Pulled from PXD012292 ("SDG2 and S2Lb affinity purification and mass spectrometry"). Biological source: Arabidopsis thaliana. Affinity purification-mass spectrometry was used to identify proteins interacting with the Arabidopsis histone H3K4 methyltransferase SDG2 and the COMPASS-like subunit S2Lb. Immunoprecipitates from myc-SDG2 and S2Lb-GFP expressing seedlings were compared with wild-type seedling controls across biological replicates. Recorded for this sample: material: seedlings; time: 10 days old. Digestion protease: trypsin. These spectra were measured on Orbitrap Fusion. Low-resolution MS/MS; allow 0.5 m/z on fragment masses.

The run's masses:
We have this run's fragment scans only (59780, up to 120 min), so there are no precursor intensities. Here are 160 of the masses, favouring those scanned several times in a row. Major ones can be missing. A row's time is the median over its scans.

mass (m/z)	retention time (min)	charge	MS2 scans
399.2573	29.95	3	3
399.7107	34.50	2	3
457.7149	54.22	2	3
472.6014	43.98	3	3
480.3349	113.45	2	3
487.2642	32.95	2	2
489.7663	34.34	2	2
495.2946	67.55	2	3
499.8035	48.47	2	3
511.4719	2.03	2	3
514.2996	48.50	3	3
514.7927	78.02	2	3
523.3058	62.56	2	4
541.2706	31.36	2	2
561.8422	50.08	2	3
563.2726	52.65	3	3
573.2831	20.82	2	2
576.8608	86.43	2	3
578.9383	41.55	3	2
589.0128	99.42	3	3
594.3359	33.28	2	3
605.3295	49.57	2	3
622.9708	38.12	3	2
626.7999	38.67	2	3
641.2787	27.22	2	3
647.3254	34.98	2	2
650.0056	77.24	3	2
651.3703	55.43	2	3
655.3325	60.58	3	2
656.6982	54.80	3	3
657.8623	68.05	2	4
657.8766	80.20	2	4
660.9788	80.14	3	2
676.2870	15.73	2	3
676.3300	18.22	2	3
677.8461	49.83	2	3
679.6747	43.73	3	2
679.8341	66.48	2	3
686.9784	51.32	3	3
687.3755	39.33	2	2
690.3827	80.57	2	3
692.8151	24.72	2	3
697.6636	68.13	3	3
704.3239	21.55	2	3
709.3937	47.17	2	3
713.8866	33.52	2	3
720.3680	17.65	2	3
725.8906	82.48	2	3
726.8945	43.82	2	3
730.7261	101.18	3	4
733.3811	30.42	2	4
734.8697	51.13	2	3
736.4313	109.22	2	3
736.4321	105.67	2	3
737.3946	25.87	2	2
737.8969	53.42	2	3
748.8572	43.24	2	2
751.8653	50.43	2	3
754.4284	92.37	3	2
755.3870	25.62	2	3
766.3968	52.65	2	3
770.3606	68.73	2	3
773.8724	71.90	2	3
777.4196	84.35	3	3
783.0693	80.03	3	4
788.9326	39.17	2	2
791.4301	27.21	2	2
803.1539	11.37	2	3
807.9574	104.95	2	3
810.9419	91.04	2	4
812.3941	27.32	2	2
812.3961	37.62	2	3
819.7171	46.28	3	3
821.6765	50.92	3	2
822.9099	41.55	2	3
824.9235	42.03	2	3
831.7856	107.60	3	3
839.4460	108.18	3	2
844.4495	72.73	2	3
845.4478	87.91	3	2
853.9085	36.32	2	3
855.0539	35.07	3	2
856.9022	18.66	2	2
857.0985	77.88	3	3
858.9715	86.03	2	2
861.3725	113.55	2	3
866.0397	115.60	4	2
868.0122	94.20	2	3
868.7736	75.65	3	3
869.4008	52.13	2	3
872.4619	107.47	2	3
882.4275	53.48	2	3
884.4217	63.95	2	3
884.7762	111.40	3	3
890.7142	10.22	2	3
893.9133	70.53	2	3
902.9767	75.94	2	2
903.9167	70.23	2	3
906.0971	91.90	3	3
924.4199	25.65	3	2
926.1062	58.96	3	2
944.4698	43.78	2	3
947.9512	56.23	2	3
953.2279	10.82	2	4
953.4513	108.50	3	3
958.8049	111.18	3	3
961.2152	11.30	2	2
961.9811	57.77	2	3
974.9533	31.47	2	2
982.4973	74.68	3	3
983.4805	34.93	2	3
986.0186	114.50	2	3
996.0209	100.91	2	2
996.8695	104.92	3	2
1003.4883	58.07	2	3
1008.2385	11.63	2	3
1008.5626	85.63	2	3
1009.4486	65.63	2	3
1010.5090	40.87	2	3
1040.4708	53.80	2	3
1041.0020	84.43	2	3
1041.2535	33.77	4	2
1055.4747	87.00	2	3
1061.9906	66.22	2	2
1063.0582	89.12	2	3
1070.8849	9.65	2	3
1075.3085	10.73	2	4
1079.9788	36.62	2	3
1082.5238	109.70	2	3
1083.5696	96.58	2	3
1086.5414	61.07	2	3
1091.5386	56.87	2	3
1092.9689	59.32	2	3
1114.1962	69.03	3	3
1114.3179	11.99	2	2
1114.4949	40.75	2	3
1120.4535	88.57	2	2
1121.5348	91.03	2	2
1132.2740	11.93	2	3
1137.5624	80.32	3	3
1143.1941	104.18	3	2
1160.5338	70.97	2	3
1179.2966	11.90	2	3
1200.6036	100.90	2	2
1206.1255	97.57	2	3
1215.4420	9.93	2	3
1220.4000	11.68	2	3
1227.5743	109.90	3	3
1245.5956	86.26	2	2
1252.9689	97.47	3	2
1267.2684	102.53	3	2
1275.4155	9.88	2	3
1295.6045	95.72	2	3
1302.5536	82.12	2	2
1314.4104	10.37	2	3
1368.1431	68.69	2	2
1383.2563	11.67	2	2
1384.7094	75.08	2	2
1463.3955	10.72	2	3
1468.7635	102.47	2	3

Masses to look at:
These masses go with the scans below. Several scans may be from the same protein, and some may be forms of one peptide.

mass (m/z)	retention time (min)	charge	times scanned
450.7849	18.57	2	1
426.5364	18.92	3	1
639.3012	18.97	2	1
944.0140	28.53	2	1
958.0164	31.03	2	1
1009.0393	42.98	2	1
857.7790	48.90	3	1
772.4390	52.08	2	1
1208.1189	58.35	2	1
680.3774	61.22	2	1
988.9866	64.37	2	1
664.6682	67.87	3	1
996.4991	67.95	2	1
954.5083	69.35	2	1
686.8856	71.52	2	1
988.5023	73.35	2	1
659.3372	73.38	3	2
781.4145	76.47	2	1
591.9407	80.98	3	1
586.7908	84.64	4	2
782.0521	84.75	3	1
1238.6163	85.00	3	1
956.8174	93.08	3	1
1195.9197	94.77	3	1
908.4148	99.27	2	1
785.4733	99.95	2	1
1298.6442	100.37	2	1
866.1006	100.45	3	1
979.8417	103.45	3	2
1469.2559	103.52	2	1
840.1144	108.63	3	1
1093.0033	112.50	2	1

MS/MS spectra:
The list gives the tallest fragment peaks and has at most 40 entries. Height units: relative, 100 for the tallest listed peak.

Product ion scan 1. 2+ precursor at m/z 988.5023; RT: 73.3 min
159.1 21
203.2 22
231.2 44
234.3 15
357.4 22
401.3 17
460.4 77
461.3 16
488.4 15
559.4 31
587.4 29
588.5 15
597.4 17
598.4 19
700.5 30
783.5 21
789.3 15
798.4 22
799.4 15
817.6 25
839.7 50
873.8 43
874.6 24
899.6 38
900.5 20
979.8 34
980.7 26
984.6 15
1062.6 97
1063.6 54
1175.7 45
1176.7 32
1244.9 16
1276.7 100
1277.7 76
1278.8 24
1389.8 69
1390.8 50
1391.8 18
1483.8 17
Identified fragments:
234.3	y2 +SK
460.4	y4 +PE
597.4	y5 +H
798.4	y7 +SN
899.6	y8 +T
1062.6	y9 +Y
1175.7	y10 +I
1276.7	y11 +T
1389.8	y12 +L
873.8	y15++ +LGW
231.2	b2 +VM
401.3	b4 +LG
587.4	b5 +W
700.5	b6 +L
783.5	b7-H2O
203.2	a2
559.4	a5
979.8	p-H2O++
159.1	W immonium
461.3	y4 13C
900.5	y8 13C
1063.6	y9 13C
1176.7	y10 13C
1277.7	y11 13C
1390.8	y12 13C
Proposed sequence: VMLGWLTIYTSNHPESK (99%)
Protein: Phospholipase A1-IIdelta (At2g42690, Q9SJI7)

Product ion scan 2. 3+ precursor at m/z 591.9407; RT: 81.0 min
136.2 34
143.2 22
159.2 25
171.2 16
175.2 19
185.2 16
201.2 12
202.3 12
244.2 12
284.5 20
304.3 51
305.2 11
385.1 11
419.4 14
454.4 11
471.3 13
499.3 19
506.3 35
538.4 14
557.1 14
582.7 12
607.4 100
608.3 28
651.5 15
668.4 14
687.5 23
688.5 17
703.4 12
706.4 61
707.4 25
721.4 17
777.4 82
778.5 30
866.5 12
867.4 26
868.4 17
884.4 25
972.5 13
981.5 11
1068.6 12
Identified fragments:
175.2	y1 +R
304.3	y2 +E
419.4	y3 +D
506.3	y4 +S
607.4	y5 +T
706.4	y6 +V
777.4	y7 +A
721.4	b6
884.4	b7 +Y
1068.6	b9 +IA
703.4	b6-H2O
866.5	b7-H2O
867.4	b7-NH3
499.3	b4-H2O or b8++
136.2	Y immonium
159.2	W immonium
608.3	y5 13C
707.4	y6 13C
778.5	y7 13C
868.4	b7-NH3 13C
Proposed sequence: ESNWFGYIAVTSDER (98%)
Protein: Phospholipase A1-IIdelta (At2g42690, Q9SJI7)

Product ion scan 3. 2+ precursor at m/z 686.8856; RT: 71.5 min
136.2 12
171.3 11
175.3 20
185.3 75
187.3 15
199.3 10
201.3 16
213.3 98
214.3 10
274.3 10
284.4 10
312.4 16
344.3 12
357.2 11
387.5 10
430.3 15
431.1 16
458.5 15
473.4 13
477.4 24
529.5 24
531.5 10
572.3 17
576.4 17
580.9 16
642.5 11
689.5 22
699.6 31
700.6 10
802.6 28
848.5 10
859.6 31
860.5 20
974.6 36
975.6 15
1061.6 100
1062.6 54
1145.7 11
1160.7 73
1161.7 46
Identified fragments:
175.3	y1 +R
274.3	y2 +V
387.5	y3 +L
458.5	y4 +A
529.5	y5 +A
642.5	y6 +L
699.6	y7 +G
859.6	y8 +C[+57.0215]
430.3	y8++
974.6	y9 +D
1061.6	y10 +S
531.5	y10++
1160.7	y11 +V
580.9	y11++
213.3	b2 +LV
312.4	b3 +V
185.3	a2
284.4	a3
700.6	y7 13C
860.5	y8 13C
975.6	y9 13C
1062.6	y10 13C
1161.7	y11 13C
Proposed sequence: LVVSDC[+57.0215]GLAALVR (99%)
Protein: Replication factor C subunit 5 (RFC5, Q9CAQ8)

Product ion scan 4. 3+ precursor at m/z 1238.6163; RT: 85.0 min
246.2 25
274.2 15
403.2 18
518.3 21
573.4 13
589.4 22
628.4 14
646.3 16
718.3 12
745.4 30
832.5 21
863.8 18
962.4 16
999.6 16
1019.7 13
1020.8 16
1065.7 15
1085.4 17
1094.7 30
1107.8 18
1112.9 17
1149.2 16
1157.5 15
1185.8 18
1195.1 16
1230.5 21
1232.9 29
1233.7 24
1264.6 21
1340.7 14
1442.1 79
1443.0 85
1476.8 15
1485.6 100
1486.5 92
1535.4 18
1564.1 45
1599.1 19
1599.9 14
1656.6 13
Identified fragments:
573.4	y5
999.6	y9
1019.7	y20++
1157.5	y22++ +YI
1264.6	y24++ +VN
1442.1	y27++ +PEE
1485.6	y28++ +S
1599.1	y31++ +AGV
1656.6	y32++ +D
1185.8	y34+++ +LE
274.2	b2 +C[+57.0215]L
403.2	b3 +E
518.3	b4 +D
589.4	b5 +A
646.3	b6 +G
745.4	b7 +V
832.5	b8 +S
628.4	b6-H2O
246.2	a2
1232.9	p-H2O+++
Proposed sequence: C[+57.0215]LEDAGVSPEEVNYINAHATSTLAGDLAEINAIKK (90%)
Protein: 3-oxoacyl-[acyl-carrier-protein] synthase I, chloroplastic (KAS1, P52410)

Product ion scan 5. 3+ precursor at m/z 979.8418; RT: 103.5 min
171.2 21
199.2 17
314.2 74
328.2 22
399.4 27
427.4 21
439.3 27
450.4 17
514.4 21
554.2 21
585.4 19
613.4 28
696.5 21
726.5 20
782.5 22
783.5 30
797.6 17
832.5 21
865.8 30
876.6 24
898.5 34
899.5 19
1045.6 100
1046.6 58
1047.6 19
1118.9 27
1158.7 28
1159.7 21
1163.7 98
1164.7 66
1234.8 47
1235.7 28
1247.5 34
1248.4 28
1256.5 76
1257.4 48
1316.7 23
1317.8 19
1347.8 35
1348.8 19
Identified fragments:
439.3	y3 +YTR
696.5	y6 +GTV
783.5	y7 +S
898.5	y8 +D
1045.6	y9 +F
1158.7	y10 +I
1316.7	y12 +GT
865.8	y17++
1256.5	y25++
199.2	b2 +VV
314.2	b3 +D
427.4	b4 +L
876.6	b9
171.2	a2
399.4	a4
899.5	y8 13C
1046.6	y9 13C
1159.7	y10 13C
1317.8	y12 13C
Proposed sequence: VVDLPPAAIAFNPSTGAGTIFDSGTVYTR (90%)
Protein: Eukaryotic aspartyl protease family protein (MOJ9.20, F4K5B9)

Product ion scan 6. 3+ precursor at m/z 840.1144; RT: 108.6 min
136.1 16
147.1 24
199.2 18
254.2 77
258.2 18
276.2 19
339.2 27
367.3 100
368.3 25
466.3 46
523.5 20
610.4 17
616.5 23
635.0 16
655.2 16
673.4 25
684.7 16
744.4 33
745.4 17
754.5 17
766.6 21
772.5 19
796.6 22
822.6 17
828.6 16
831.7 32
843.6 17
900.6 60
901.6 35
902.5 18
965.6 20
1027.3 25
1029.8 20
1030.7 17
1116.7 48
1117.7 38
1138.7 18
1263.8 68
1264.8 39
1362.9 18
Identified fragments:
147.1	y1 +K
276.2	y2 +E
616.5	y5 +NLI
744.4	y6 +Q
843.6	y7 +V
900.6	y8 +G
1029.8	y9 +E
1116.7	y10 +S
1263.8	y11 +F
1362.9	y12 +V
1027.3	y20++
254.2	b3 +[+26.0157]-AGV
367.3	b4 +L
466.3	b5 +V
523.5	b6 +G
828.6	b9 +TGM[+15.9949]
258.2	y2-H2O
1138.7	b13-H2O
368.3	b4 13C
901.6	y8 13C
1117.7	y10 13C
1264.8	y11 13C
Proposed sequence: [+26.0157]-AGVLVGTGM[+15.9949]GGLTVFSEGVQNLIEK (85%)
Protein: 3-oxoacyl-[acyl-carrier-protein] synthase I, chloroplastic (KAS1, P52410)

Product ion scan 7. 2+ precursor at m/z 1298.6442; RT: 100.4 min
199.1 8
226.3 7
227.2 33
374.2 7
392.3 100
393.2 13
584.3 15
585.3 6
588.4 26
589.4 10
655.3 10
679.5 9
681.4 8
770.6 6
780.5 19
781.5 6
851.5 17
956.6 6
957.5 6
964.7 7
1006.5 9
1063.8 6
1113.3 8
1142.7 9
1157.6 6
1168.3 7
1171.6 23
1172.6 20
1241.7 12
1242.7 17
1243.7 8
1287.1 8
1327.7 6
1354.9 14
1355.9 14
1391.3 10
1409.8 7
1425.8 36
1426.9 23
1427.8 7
Identified fragments:
392.3	y3 +PEF
588.4	y5 +PV
1171.6	y10
1242.7	y11 +A
1355.9	y12 +L
655.3	b6
770.6	b7 +D
956.6	b9 +GE
1142.7	b10 +W
1241.7	b11 +V
1354.9	b12 +L
1425.8	b13 +A
374.2	y3-H2O
393.2	y3 13C
589.4	y5 13C
1172.6	y10 13C
1243.7	y11 13C
1426.9	b13 13C
Proposed sequence: GLIKNEDGEWVLAPVEEEPVPEF (90%)
Protein: Phospholipase A1-IIdelta (At2g42690, Q9SJI7)

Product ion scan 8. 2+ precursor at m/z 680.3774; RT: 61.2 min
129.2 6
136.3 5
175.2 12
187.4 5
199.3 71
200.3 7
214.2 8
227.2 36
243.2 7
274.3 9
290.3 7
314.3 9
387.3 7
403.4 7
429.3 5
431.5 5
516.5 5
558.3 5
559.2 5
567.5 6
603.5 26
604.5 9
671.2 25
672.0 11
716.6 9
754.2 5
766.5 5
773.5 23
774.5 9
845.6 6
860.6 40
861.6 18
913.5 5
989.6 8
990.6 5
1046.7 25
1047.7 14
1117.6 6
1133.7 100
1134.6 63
Identified fragments:
175.2	y1 +R
290.3	y2 +D
403.4	y3 +I
516.5	y4 +L
603.5	y5 +S
716.6	y6 +I
773.5	y7 +G
387.3	y7++
860.6	y8 +S
989.6	y9 +E
1046.7	y10 +G
1133.7	y11 +S
567.5	y11++
227.2	b2 +LL
314.3	b3 +S
199.3	a2
671.2	p-H2O++
604.5	y5 13C
774.5	y7 13C
861.6	y8 13C
990.6	y9 13C
1047.7	y10 13C
1134.6	y11 13C
Proposed sequence: LLSGESGISLIDR (99%)
Protein: 3-oxoacyl-[acyl-carrier-protein] synthase I, chloroplastic (KAS1, P52410)

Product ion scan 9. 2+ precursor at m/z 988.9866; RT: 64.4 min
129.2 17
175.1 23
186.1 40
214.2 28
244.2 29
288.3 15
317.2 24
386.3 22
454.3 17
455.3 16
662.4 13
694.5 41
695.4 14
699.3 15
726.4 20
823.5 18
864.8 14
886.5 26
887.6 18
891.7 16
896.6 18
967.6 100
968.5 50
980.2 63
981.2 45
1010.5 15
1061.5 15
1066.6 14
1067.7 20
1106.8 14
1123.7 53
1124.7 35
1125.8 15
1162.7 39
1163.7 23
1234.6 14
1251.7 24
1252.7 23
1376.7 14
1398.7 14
Identified fragments:
244.2	y2 +PK
726.4	y7
886.5	y8 +C[+57.0215]
1162.7	y10 +YL
1376.7	y12 +DV
1251.7	b10
129.2	y1-H2O
699.3	b6-NH3
1234.6	b10-NH3
214.2	a2
454.3	y4 or b4-H2O
980.2	p-H2O++
887.6	y8 13C
1163.7	y10 13C
1252.7	b10 13C
Proposed sequence: QITEEDVYLC[+57.0215]TGNPLPK (90%)
Protein: Replication factor C subunit 5 (RFC5, Q9CAQ8)

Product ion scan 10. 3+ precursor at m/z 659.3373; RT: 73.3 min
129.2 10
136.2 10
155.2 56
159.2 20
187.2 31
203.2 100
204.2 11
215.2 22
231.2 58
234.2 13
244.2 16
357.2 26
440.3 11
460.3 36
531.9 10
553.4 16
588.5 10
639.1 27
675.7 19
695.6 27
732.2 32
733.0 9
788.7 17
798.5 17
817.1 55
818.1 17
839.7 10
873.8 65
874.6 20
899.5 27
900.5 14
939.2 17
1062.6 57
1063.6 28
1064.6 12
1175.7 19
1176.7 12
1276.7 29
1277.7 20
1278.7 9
Same neutral mass as scan 1, in a different charge state and at about the same time. Recurring here: scan 1's y2, y4, y7, y8, y9, y10, y11 and y15++.
Identified fragments:
234.2	y2 +SK
460.3	y4 +PE
798.5	y7 +SNH
899.5	y8 +T
1062.6	y9 +Y
531.9	y9++
1175.7	y10 +I
588.5	y10++
1276.7	y11 +T
639.1	y11++
695.6	y12++ +L
788.7	y13++ +W
817.1	y14++ +G
873.8	y15++ +L
939.2	y16++ +M
231.2	b2 +VM
129.2	y1-H2O
203.2	a2
136.2	Y immonium
159.2	W immonium
900.5	y8 13C
1063.6	y9 13C
1176.7	y10 13C
1277.7	y11 13C
Proposed sequence: VMLGWLTIYTSNHPESK (99%)
Protein: Phospholipase A1-IIdelta (At2g42690, Q9SJI7)

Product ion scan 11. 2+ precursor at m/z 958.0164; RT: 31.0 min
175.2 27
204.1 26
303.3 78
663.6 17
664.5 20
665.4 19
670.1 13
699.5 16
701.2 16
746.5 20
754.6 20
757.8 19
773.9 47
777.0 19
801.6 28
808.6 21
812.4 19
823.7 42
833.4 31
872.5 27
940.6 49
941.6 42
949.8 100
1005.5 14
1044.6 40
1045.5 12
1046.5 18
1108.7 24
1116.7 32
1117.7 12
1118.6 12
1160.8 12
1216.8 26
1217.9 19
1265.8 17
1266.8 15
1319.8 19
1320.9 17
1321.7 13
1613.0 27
Identified fragments:
175.2	y1 +R
303.3	y2 +K
746.5	y6
1216.8	y11
801.6	y15++
699.5	b7
1613.0	b16
1265.8	b13-H2O
1217.9	y11 13C
1266.8	b13-H2O 13C
Proposed sequence: ALESANLGGDKLNTIDKR (90%)
Protein: 3-oxoacyl-[acyl-carrier-protein] synthase I, chloroplastic (KAS1, P52410)

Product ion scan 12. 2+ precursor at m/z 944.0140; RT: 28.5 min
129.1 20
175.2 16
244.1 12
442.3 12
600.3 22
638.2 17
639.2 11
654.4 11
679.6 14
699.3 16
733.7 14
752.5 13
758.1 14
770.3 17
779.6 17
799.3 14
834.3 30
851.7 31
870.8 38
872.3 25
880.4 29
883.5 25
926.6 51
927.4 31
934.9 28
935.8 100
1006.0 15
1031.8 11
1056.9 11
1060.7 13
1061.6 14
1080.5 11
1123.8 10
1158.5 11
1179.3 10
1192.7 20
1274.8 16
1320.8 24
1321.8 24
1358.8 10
Identified fragments:
1060.7	y10
1358.8	y13 +ANL
442.3	b4
600.3	b6 +SA
129.1	y1-H2O
244.1	y2-H2O
870.8	b17++ or y17-H2O++
934.9	p-H2O++
935.8	p-NH3++
Proposed sequence: KALESANLGGDKLNTIDK (90%)
Protein: 3-oxoacyl-[acyl-carrier-protein] synthase I, chloroplastic (KAS1, P52410)

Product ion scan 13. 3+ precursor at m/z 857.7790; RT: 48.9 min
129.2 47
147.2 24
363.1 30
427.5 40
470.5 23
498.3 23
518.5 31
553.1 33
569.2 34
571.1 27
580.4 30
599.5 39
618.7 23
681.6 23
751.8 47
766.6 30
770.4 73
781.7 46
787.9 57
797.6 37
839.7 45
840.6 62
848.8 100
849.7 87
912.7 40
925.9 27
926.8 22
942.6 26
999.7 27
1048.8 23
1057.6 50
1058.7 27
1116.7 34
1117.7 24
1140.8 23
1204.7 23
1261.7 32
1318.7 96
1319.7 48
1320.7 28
Identified fragments:
147.2	y1 +K
518.5	y5
681.6	y6 +Y
942.6	y8 +TC[+57.0215]
1057.6	y9 +D
1204.7	y10 +F
1261.7	y11 +G
1318.7	y12 +G
427.5	b8++
1140.8	b11 +VTS
571.1	b11++
618.7	b12-H2O++
129.2	a1 or y1-H2O
1058.7	y9 13C
1319.7	y12 13C
Proposed sequence: RVKPTTAVVTSLGGFDTC[+57.0215]YSGQVK (90%)
Protein: Eukaryotic aspartyl protease family protein (MOJ9.20, F4K5B9)

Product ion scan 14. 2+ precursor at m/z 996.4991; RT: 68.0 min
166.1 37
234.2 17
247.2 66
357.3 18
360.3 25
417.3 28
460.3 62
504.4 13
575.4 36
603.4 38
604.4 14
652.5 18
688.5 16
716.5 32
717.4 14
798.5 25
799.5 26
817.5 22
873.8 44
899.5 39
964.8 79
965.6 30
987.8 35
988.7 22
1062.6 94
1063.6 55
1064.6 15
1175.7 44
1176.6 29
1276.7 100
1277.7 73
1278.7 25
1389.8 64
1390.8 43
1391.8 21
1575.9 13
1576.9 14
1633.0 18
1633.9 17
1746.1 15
Against scan 10, the neutral mass is about 15.99 Da heavier. Recurring here: that scan's y2, y4, y7, y8, y9, y10, y11 and y15++. Shifted by that mass: that scan's b2 to 247.2.
Identified fragments:
234.2	y2 +SK
460.3	y4 +PE
798.5	y7 +SNH
899.5	y8 +T
1062.6	y9 +Y
1175.7	y10 +I
1276.7	y11 +T
1389.8	y12 +L
1575.9	y13 +W
1633.0	y14 +G
1746.1	y15 +L
873.8	y15++
247.2	b2 +VM[+15.9949]
360.3	b3 +L
417.3	b4 +G
603.4	b5 +W
716.5	b6 +L
817.5	b7 +T
799.5	b7-H2O
575.4	a5
688.5	a6
987.8	p-H2O++
604.4	b5 13C
717.4	b6 13C
1063.6	y9 13C
1176.6	y10 13C
1277.7	y11 13C
1390.8	y12 13C
1576.9	y13 13C
1633.9	y14 13C
Proposed sequence: VM[+15.9949]LGWLTIYTSNHPESK (99%)
Protein: Phospholipase A1-IIdelta (At2g42690, Q9SJI7)

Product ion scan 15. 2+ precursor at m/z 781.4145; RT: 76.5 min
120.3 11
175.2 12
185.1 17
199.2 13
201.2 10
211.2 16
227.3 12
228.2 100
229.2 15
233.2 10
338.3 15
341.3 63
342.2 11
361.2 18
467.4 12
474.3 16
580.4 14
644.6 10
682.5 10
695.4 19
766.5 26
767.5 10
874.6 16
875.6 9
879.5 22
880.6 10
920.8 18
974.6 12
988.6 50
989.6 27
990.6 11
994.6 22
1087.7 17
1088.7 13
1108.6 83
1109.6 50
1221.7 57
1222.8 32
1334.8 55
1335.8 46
Identified fragments:
175.2	y1 +R
338.3	y2 +Y
467.4	y3 +E
580.4	y4 +I
695.4	y5 +D
766.5	y6 +A
879.5	y7 +L
994.6	y8 +D
1108.6	y9 +N
1221.7	y10 +I
1334.8	y11 +L
228.2	b2 +VQ
341.3	b3 +L
211.2	b2-NH3
767.5	y6 13C
880.6	y7 13C
1109.6	y9 13C
1222.8	y10 13C
1335.8	y11 13C
Proposed sequence: VQLINDLADIEYR (99%)
Protein: Replication factor C subunit 5 (RFC5, Q9CAQ8)

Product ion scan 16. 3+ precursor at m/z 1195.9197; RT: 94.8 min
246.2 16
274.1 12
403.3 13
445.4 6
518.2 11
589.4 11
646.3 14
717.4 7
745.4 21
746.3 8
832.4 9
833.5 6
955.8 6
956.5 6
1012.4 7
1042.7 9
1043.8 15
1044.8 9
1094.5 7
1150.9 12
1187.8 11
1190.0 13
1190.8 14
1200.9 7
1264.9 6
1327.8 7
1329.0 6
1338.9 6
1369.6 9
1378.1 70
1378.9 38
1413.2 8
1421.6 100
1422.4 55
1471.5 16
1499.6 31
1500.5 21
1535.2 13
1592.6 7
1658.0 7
Relative to scan 4, the neutral mass is about 128.09 Da lighter. Recurring here: that scan's b2, b3, b4, b5, b6, b7 and b8. Moved by the same mass, divided by the ion's charge: that scan's y5 to 445.4 (y4 here), y20++ to 955.8 (y19++ here), y27++ to 1378.1 (y26++ here), y28++ to 1421.6 (y27++ here), y31++ to 1535.2 (y30++ here).
Identified fragments:
445.4	y4
1043.8	y10
955.8	y19++
1012.4	y20++ +I
1150.9	y22++ +NY
1264.9	y24++ +EV
1378.1	y26++ +PE
1421.6	y27++ +S
1499.6	y29++ +GV
1535.2	y30++ +A
1592.6	y31++ +D
274.1	b2 +C[+57.0215]L
403.3	b3 +E
518.2	b4 +D
589.4	b5 +A
646.3	b6 +G
745.4	b7 +V
832.4	b8 +S
1187.8	b11 +PEE
246.2	a2
717.4	a7
1190.0	p-H2O+++
746.3	b7 13C
1044.8	y10 13C
Proposed sequence: C[+57.0215]LEDAGVSPEEVNYINAHATSTLAGDLAEINAIK (90%)
Protein: 3-oxoacyl-[acyl-carrier-protein] synthase I, chloroplastic (KAS1, P52410)

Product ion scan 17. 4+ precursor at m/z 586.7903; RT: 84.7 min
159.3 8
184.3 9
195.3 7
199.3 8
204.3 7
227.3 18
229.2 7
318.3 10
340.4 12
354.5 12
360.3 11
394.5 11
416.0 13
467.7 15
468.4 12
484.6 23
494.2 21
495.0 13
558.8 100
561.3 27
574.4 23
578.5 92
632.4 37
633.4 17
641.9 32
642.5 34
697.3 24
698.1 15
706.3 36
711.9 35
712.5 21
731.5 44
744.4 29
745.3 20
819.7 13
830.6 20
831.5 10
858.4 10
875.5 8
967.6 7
Identified fragments:
204.3	y2 +GK
318.3	y3 +N
561.3	y5 +GW
632.4	y6 +A
731.5	y7 +V
830.6	y8 +V
416.0	y8++
967.6	y9 +H
484.6	y9++
641.9	y12++ +AML
706.3	y13++ +Q
819.7	y15++ +NL
711.9	y19+++
744.4	y20+++ +P
354.5	b6++
467.7	b8++ +NL
195.3	b2-NH3
184.3	a2
159.3	W immonium
633.4	y6 13C
831.5	y8 13C
Proposed sequence: NPGDWHNLQAMLHVVAGWNGK (99%)
Protein: Phospholipase A1-IIdelta (At2g42690, Q9SJI7)

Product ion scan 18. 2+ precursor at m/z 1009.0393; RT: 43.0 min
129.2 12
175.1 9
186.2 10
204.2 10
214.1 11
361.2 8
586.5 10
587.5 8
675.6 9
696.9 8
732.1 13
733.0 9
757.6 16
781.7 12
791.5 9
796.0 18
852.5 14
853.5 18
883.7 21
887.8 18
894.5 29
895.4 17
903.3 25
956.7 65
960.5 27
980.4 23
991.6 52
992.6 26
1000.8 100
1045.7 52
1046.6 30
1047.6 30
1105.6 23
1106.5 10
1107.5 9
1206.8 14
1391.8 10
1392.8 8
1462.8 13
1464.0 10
Identified fragments:
586.5	y4
852.5	y6 +HE
980.4	y7 +Q
1206.8	y9 +LI
1391.8	y11 +NA
1462.8	y12 +A
732.1	y12++
781.7	y13++ +V
214.1	b2 +VN
887.8	b16++
129.2	y1-H2O
186.2	a2
1392.8	y11 13C
1464.0	y12 13C
Proposed sequence: VNNAGVANALIQHEWRPK (99%)
Protein: Mitochondrial outer membrane protein porin 3 (VDAC3, Q9SMX3)

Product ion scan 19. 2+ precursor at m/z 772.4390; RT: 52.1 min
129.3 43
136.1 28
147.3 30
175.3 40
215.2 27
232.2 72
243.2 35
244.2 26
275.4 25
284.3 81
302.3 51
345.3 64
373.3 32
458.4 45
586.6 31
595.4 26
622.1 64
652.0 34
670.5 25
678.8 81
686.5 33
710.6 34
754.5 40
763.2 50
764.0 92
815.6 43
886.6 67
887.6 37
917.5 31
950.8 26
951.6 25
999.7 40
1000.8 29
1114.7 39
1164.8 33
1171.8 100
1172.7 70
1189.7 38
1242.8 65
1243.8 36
Identified fragments:
147.3	y1 +K
275.4	y2 +K
686.5	y6
815.6	y7 +E
886.6	y8 +A
999.7	y9 +L
1114.7	y10 +D
1171.8	y11 +G
586.6	y11++
1242.8	y12 +A
622.1	y12++
678.8	y13++ +L
302.3	b3 +STL
373.3	b4 +A
284.3	b3-H2O
345.3	a4
763.2	p-H2O++
887.6	y8 13C
1000.8	y9 13C
1172.7	y11 13C
1243.8	y12 13C
Proposed sequence: STLAGDLAEINAIKK (99%)
Protein: 3-oxoacyl-[acyl-carrier-protein] synthase I, chloroplastic (KAS1, P52410)

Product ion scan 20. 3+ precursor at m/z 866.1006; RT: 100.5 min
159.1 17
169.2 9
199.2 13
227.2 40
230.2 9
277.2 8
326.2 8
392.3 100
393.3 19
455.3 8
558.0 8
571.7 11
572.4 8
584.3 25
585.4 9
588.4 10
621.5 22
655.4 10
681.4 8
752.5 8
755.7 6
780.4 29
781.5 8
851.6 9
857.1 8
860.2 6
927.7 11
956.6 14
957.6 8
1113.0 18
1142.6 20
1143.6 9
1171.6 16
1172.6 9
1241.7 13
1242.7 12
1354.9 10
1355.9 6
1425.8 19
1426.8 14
The same neutral mass as scan 7, at another charge and at about the same time. Recurring here: scan 7's b9, b10, b11, b12, b13, y3, y5 and y10.
Identified fragments:
392.3	y3 +PEF
588.4	y5 +PV
1171.6	y10
655.4	b6
956.6	b9 +DGE
1142.6	b10 +W
571.7	b10++
1241.7	b11 +V
621.5	b11++
1354.9	b12 +L
1425.8	b13 +A
277.2	y2-H2O
752.5	b7-H2O
860.2	p-H2O+++
159.1	W immonium
393.3	y3 13C
957.6	b9 13C
1143.6	b10 13C
1172.6	y10 13C
1355.9	b12 13C
1426.8	b13 13C
Proposed sequence: GLIKNEDGEWVLAPVEEEPVPEF (90%)
Protein: Phospholipase A1-IIdelta (At2g42690, Q9SJI7)

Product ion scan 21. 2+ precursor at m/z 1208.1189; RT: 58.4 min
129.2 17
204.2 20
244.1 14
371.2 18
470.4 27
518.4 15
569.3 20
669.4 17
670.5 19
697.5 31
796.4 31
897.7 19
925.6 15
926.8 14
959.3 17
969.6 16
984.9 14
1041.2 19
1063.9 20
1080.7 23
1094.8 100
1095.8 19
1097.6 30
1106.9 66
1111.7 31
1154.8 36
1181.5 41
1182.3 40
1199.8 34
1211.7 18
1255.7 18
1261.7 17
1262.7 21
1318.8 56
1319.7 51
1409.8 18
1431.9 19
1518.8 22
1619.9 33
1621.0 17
Compared with scan 13, the neutral mass is about 156.09 Da lighter. Shared peaks include scan 13's y5, y11 and y12. Moved by the same mass: that scan's b11 to 984.9 (b10 here).
Identified fragments:
518.4	y5
1261.7	y11
1318.8	y12 +G
1431.9	y13 +L
1518.8	y14 +S
1619.9	y15 +T
1094.8	y21++
697.5	b7
796.4	b8 +V
897.7	b9 +T
984.9	b10 +S
1097.6	b11 +L
1154.8	b12 +G
1211.7	b13 +G
129.2	y1-H2O
925.6	y8-NH3
1080.7	b11-NH3
669.4	a7
1319.7	y12 13C
1621.0	y15 13C
Proposed sequence: VKPTTAVVTSLGGFDTC[+57.0215]YSGQVK (90%)
Protein: Eukaryotic aspartyl protease family protein (MOJ9.20, F4K5B9)

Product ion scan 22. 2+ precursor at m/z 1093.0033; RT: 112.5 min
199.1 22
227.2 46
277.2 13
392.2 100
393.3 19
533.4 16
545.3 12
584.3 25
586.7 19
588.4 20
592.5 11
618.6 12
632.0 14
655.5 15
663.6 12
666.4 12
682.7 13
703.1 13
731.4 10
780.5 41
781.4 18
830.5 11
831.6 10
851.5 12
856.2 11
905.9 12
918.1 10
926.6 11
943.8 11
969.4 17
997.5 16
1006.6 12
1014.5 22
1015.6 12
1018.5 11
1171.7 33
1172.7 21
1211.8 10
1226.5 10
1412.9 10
Relative to scan 7, the neutral mass is about 411.28 Da lighter. Shared peaks include that scan's y3, y5 and y10. Moved by the same mass: scan 7's b9 to 545.3 (b5 here), b10 to 731.4 (b6 here), b11 to 830.5 (b7 here), b13 to 1014.5 (b9 here).
Identified fragments:
392.2	y3 +PEF
588.4	y5 +PV
1171.7	y10
545.3	b5
731.4	b6 +W
830.5	b7 +V
1014.5	b9 +LA
277.2	y2-H2O
227.2	b2-NH3
926.6	b8-NH3
997.5	b9-NH3
393.3	y3 13C
1015.6	b9 13C
1172.7	y10 13C
Proposed sequence: NEDGEWVLAPVEEEPVPEF (90%)
Protein: Phospholipase A1-IIdelta (At2g42690, Q9SJI7)

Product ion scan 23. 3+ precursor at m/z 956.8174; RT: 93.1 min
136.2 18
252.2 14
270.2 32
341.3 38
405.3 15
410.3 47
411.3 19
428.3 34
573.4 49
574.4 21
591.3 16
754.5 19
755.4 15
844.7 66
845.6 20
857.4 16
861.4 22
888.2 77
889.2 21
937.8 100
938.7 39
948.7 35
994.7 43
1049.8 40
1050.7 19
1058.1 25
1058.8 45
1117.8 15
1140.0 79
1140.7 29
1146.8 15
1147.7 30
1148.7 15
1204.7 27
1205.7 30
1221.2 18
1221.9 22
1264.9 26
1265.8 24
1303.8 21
Identified fragments:
1147.7	y10
1204.7	y11 +G
1303.8	y12 +V
844.7	y16++
888.2	y17++ +S
937.8	y18++ +V
1058.1	y20++ +QI
1140.0	y21++ +Y
1221.2	y22++ +Y
1264.9	y23++ +S
270.2	b2 +[+42.0106]-LN
341.3	b3 +A
428.3	b4 +S
591.3	b5 +Y
754.5	b6 +Y
252.2	b2-H2O
410.3	b4-H2O
573.4	b5-H2O
861.4	b16++ or y24-H2O+++
136.2	Y immonium
1148.7	y10 13C
Proposed sequence: [+42.0106]-LNASYYQIVSPSTVVGAEISHNFTTK (40%)
Protein: Mitochondrial outer membrane protein porin 3 (VDAC3, Q9SMX3), if the peptide is right

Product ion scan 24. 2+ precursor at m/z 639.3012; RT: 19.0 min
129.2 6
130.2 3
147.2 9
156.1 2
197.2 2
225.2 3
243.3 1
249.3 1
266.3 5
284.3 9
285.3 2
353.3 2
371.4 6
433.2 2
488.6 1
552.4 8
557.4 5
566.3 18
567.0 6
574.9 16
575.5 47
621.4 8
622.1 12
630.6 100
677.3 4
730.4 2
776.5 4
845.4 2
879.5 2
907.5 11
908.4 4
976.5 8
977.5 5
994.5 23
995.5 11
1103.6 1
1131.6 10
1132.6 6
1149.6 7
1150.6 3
Identified fragments:
147.2	y1 +K
284.3	y2 +H
371.4	y3 +S
845.4	y7
574.9	y9++ +FR
433.2	b3 +EFR
677.3	b5 +DE
776.5	b6 +V
907.5	b7 +M
994.5	b8 +S
1131.6	b9 +H
129.2	y1-H2O
266.3	y2-H2O
353.3	y3-H2O
976.5	b8-H2O
557.4	b9-H2O++
630.6	p-H2O++
908.4	b7 13C
995.5	b8 13C
1132.6	b9 13C
Proposed sequence: EFRDEVMSHK (99%)
Protein: Phospholipase A1-IIdelta (At2g42690, Q9SJI7)

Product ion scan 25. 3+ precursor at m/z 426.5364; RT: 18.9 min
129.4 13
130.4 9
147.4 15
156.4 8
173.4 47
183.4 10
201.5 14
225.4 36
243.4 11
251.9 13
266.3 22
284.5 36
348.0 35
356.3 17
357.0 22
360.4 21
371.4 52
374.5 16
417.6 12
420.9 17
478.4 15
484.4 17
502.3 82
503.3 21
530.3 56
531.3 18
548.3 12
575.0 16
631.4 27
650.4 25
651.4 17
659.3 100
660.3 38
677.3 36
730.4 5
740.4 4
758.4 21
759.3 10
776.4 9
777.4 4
Same neutral mass as scan 24, at another charge and at about the same time. The peaks in common include scan 24's b5, b6, y1, y2, y3 and y9++.
Identified fragments:
147.4	y1 +K
284.5	y2 +H
371.4	y3 +S
502.3	y4 +M
251.9	y4++
201.5	y5+++ +V
730.4	y6 +E
575.0	y9++ +FRD
548.3	b4
677.3	b5 +E
776.4	b6 +V
266.3	y2-H2O
484.4	y4-H2O
530.3	b4-H2O
420.9	p-H2O+++
503.3	y4 13C
531.3	b4-H2O 13C
777.4	b6 13C
Proposed sequence: EFRDEVMSHK (99%)
Protein: Phospholipase A1-IIdelta (At2g42690, Q9SJI7)

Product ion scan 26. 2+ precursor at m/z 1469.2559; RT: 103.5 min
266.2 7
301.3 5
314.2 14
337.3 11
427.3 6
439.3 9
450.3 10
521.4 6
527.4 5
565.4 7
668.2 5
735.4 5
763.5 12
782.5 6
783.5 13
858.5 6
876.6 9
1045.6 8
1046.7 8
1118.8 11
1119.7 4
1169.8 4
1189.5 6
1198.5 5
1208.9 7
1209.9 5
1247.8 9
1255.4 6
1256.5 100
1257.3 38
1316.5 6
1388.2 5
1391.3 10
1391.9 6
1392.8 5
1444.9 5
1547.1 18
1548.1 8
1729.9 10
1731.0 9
The same neutral mass as scan 5, at another charge and at about the same time. The peaks in common include that scan's b3, b4, b9, y3, y7, y9 and y25++.
Identified fragments:
439.3	y3 +YTR
783.5	y7
1045.6	y9 +FD
1444.9	y14
1729.9	y17 +PST
1256.5	y25++
314.2	b3 +VVD
427.3	b4 +L
763.5	b8
876.6	b9 +I
1208.9	b12 +AFN
1392.8	b14 +PS
521.4	y4-NH3
858.5	b9-H2O
735.4	a8
1209.9	b12 13C
1731.0	y17 13C
Proposed sequence: VVDLPPAAIAFNPSTGAGTIFDSGTVYTR (90%)
Protein: Eukaryotic aspartyl protease family protein (MOJ9.20, F4K5B9)

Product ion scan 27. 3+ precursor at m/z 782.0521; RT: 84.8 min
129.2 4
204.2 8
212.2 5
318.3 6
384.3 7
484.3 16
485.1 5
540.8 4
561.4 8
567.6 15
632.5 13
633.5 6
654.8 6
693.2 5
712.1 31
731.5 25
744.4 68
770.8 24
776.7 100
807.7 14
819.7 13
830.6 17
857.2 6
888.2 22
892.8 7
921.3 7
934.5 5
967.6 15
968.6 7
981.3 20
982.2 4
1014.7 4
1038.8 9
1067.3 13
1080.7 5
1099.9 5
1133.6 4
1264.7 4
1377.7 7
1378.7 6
The same neutral mass as scan 17, in a different charge state and at about the same time. The peaks in common include scan 17's y6, y7, y8, y9, y9++, y15++, y19+++ and y20+++.
Identified fragments:
204.2	y2 +GK
318.3	y3 +N
561.4	y5 +GW
632.5	y6 +A
731.5	y7 +V
830.6	y8 +V
967.6	y9 +H
484.3	y9++
1080.7	y10 +L
540.8	y10++
819.7	y15++
888.2	y16++ +H
981.3	y17++ +W
654.8	y17+++
1038.8	y18++ +D
1067.3	y19++ +G
712.1	y19+++
744.4	y20+++ +P
212.2	b2 +NP
384.3	b4 +GD
934.5	b8
1133.6	b10 +QA
567.6	b10++
1264.7	b11 +M
1377.7	b12 +L
807.7	b14++ +HV
857.2	b15++ +V
892.8	b16++ +A
921.3	b17++ +G
1099.9	b20++ +WNG
129.2	y1-H2O
633.5	y6 13C
968.6	y9 13C
1378.7	b12 13C
Proposed sequence: NPGDWHNLQAMLHVVAGWNGK (99%)
Protein: Phospholipase A1-IIdelta (At2g42690, Q9SJI7)

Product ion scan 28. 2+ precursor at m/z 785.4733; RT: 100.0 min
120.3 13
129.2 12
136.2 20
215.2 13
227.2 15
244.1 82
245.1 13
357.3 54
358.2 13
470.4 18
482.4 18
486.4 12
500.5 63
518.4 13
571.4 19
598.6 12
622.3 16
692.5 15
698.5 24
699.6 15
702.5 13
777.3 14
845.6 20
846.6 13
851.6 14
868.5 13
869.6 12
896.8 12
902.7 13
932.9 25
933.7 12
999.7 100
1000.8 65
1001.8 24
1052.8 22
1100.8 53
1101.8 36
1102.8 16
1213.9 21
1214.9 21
Identified fragments:
482.4	y4
692.5	y6 +PL
902.7	y8 +PL
999.7	y9 +P
500.5	y9++
1100.8	y10 +T
1213.9	y11 +I
244.1	b2 +DQ
357.3	b3 +I
470.4	b4 +I
571.4	b5 +T
598.6	y11-H2O++
227.2	b2-NH3
358.2	b3 13C
1000.8	y9 13C
1101.8	y10 13C
Proposed sequence: DQIITPPLPLPPLR (99%)
Protein: Late embryogenesis abundant protein LEA-2 subgroup domain-containing protein (AXX17_At4g01770, A0A178V497)

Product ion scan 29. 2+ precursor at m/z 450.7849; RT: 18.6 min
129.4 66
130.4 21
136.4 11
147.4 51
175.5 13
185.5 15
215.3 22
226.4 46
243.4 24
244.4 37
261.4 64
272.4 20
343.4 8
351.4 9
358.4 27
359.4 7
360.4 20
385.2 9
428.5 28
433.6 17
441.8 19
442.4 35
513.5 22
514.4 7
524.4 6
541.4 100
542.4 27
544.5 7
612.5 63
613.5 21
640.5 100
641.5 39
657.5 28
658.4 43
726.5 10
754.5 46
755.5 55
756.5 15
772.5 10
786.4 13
Identified fragments:
147.4	y1 +K
261.4	y2 +N
360.4	y3 +V
544.5	y5 +AL
657.5	y6 +I
244.4	b2 +RS
428.5	b4 +IA
541.4	b5 +L
640.5	b6 +V
754.5	b7 +N
243.4	y2-H2O
343.4	y3-NH3
226.4	b2-H2O
524.4	b5-NH3
513.5	a5
129.4	a1 or y1-H2O
441.8	p-H2O++
542.4	b5 13C
641.5	b6 13C
Proposed sequence: RSIALVNK (99%)
Protein: Phospholipase A1-IIdelta (At2g42690, Q9SJI7)

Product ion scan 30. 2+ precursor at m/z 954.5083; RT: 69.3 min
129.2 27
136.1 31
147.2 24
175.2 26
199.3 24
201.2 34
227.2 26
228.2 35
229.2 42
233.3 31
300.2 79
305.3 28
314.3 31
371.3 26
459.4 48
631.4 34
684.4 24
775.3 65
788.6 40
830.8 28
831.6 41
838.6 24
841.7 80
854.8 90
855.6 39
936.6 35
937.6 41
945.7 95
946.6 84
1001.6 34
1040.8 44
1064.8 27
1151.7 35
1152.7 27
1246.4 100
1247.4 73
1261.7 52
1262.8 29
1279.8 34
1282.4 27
Compared with scan 8, the neutral mass is about 548.26 Da heavier. Recurring here: that scan's b2 and b3. Moved by the same mass, divided by the ion's charge: that scan's y2 to 838.6 (y7 here), y4 to 1064.8 (y9 here), y5 to 1151.7 (y10 here), y11++ to 841.7 (y16++ here).
Identified fragments:
147.2	y1 +K
305.3	y3 +AS
838.6	y7
1064.8	y9 +LI
1151.7	y10 +S
841.7	y16++
227.2	b2 +LL
314.3	b3 +S
371.3	b4 +G
129.2	y1-H2O
199.3	a2
945.7	p-H2O++
1152.7	y10 13C
Proposed sequence: LLSGESGISLIDRFDASK (90%)
Protein: 3-oxoacyl-[acyl-carrier-protein] synthase I, chloroplastic (KAS1, P52410)

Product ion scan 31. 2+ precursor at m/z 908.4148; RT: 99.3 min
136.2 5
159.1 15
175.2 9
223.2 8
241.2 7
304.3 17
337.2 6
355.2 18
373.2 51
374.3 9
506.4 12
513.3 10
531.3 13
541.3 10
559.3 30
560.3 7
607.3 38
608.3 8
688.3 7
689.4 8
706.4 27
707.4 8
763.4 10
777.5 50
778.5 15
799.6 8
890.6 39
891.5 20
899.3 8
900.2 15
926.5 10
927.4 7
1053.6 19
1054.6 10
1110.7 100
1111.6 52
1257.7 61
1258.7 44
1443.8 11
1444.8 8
Relative to scan 2, this peptide measures about 42.01 Da heavier. Shared peaks include that scan's y1, y2, y4, y5 and y7. Moved by the same mass: that scan's b6 to 763.4, b7 to 926.5.
Identified fragments:
175.2	y1 +R
304.3	y2 +E
506.4	y4 +SD
607.3	y5 +T
777.5	y7 +AV
890.6	y8 +I
1053.6	y9 +Y
1110.7	y10 +G
1257.7	y11 +F
1443.8	y12 +W
373.2	b3 +[+42.0106]-ESN
559.3	b4 +W
763.4	b6 +FG
926.5	b7 +Y
241.2	b2-H2O
355.2	b3-H2O
541.3	b4-H2O
688.3	b5-H2O
531.3	a4
706.4	b5 or y6
899.3	p-H2O++
136.2	Y immonium
159.1	W immonium
374.3	b3 13C
560.3	b4 13C
608.3	y5 13C
778.5	y7 13C
891.5	y8 13C
927.4	b7 13C
1054.6	y9 13C
1111.6	y10 13C
1258.7	y11 13C
1444.8	y12 13C
Proposed sequence: [+42.0106]-ESNWFGYIAVTSDER (85%)
Protein: Phospholipase A1-IIdelta (At2g42690, Q9SJI7)

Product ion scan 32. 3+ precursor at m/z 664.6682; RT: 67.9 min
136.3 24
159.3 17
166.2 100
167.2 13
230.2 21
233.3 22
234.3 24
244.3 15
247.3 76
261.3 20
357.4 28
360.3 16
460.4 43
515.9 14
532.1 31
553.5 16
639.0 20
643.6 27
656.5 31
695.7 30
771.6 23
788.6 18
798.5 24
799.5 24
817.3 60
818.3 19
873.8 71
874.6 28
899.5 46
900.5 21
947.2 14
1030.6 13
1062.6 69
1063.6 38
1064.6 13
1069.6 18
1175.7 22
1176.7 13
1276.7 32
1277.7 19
Same neutral mass as scan 14, in a different charge state and at about the same time. Recurring here: that scan's y2, y4, y7, y8, y9, y10, y11 and y15++.
Identified fragments:
234.3	y2 +SK
460.4	y4 +PE
798.5	y7 +SNH
899.5	y8 +T
1062.6	y9 +Y
532.1	y9++
1175.7	y10 +I
1276.7	y11 +T
639.0	y11++
695.7	y12++ +L
788.6	y13++ +W
817.3	y14++ +G
873.8	y15++ +L
947.2	y16++ +M[+15.9949]
247.3	b2 +VM[+15.9949]
360.3	b3 +L
799.5	b7-H2O
136.3	Y immonium
159.3	W immonium
900.5	y8 13C
1063.6	y9 13C
1176.7	y10 13C
1277.7	y11 13C
Proposed sequence: VM[+15.9949]LGWLTIYTSNHPESK (99%)
Protein: Phospholipase A1-IIdelta (At2g42690, Q9SJI7)

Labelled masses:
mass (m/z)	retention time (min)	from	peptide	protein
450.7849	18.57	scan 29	RSIALVNK	At2g42690
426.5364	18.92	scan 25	EFRDEVMSHK	At2g42690
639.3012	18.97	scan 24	EFRDEVMSHK	At2g42690
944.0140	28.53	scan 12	KALESANLGGDKLNTIDK	KAS1
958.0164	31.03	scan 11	ALESANLGGDKLNTIDKR	KAS1
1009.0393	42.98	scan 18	VNNAGVANALIQHEWRPK	VDAC3
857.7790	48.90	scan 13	RVKPTTAVVTSLGGFDTC[+57.0215]YSGQVK	MOJ9.20
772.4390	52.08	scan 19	STLAGDLAEINAIKK	KAS1
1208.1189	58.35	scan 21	VKPTTAVVTSLGGFDTC[+57.0215]YSGQVK	MOJ9.20
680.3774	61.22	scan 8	LLSGESGISLIDR	KAS1
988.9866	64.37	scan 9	QITEEDVYLC[+57.0215]TGNPLPK	RFC5
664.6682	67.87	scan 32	VM[+15.9949]LGWLTIYTSNHPESK	At2g42690
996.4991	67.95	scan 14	VM[+15.9949]LGWLTIYTSNHPESK	At2g42690
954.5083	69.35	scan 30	LLSGESGISLIDRFDASK	KAS1
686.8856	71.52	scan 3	LVVSDC[+57.0215]GLAALVR	RFC5
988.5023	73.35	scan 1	VMLGWLTIYTSNHPESK	At2g42690
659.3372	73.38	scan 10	VMLGWLTIYTSNHPESK	At2g42690
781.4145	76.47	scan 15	VQLINDLADIEYR	RFC5
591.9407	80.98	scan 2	ESNWFGYIAVTSDER	At2g42690
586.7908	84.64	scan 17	NPGDWHNLQAMLHVVAGWNGK	At2g42690
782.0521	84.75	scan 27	NPGDWHNLQAMLHVVAGWNGK	At2g42690
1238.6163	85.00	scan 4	C[+57.0215]LEDAGVSPEEVNYINAHATSTLAGDLAEINAIKK	KAS1
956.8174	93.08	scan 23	[+42.0106]-LNASYYQIVSPSTVVGAEISHNFTTK (only a guess)	VDAC3, if the peptide is right
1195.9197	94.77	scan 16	C[+57.0215]LEDAGVSPEEVNYINAHATSTLAGDLAEINAIK	KAS1
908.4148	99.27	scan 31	[+42.0106]-ESNWFGYIAVTSDER	At2g42690
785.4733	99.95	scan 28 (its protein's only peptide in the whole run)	DQIITPPLPLPPLR	Late embryogenesis abundant protein LEA-2 subgroup domain-containing protein (A0A178V497) (rests on one peptide)
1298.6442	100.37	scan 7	GLIKNEDGEWVLAPVEEEPVPEF	At2g42690
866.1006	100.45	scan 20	GLIKNEDGEWVLAPVEEEPVPEF	At2g42690
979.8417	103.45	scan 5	VVDLPPAAIAFNPSTGAGTIFDSGTVYTR	MOJ9.20
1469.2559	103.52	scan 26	VVDLPPAAIAFNPSTGAGTIFDSGTVYTR	MOJ9.20
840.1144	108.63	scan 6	[+26.0157]-AGVLVGTGM[+15.9949]GGLTVFSEGVQNLIEK	KAS1
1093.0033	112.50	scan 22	NEDGEWVLAPVEEEPVPEF	At2g42690

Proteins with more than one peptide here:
- Scans 1, 2, 7, 10, 14, 17, 20, 22, 24, 25, 27, 29, 31 and 32: 7 peptides of Phospholipase A1-IIdelta (At2g42690, Q9SJI7). These scans cover residues 108-122, 188-204, 276-285, 331-351, 361-368 and 390-412 of its 412 residues.
- Scans 3, 9 and 15: 3 peptides of Replication factor C subunit 5 (RFC5, Q9CAQ8). These scans cover residues 215-227, 257-273 and 327-339 of its 369 residues.
- Scans 4, 6, 8, 11, 12, 16, 19 and 30: 8 peptides of 3-oxoacyl-[acyl-carrier-protein] synthase I, chloroplastic (KAS1, P52410). These scans cover residues 85-102, 141-159, 161-185 and 347-381 of its 473 residues.
- Scans 5, 13, 21 and 26: 3 peptides of Eukaryotic aspartyl protease family protein (MOJ9.20, F4K5B9). These scans cover residues 313-341 and 357-380 of its 455 residues.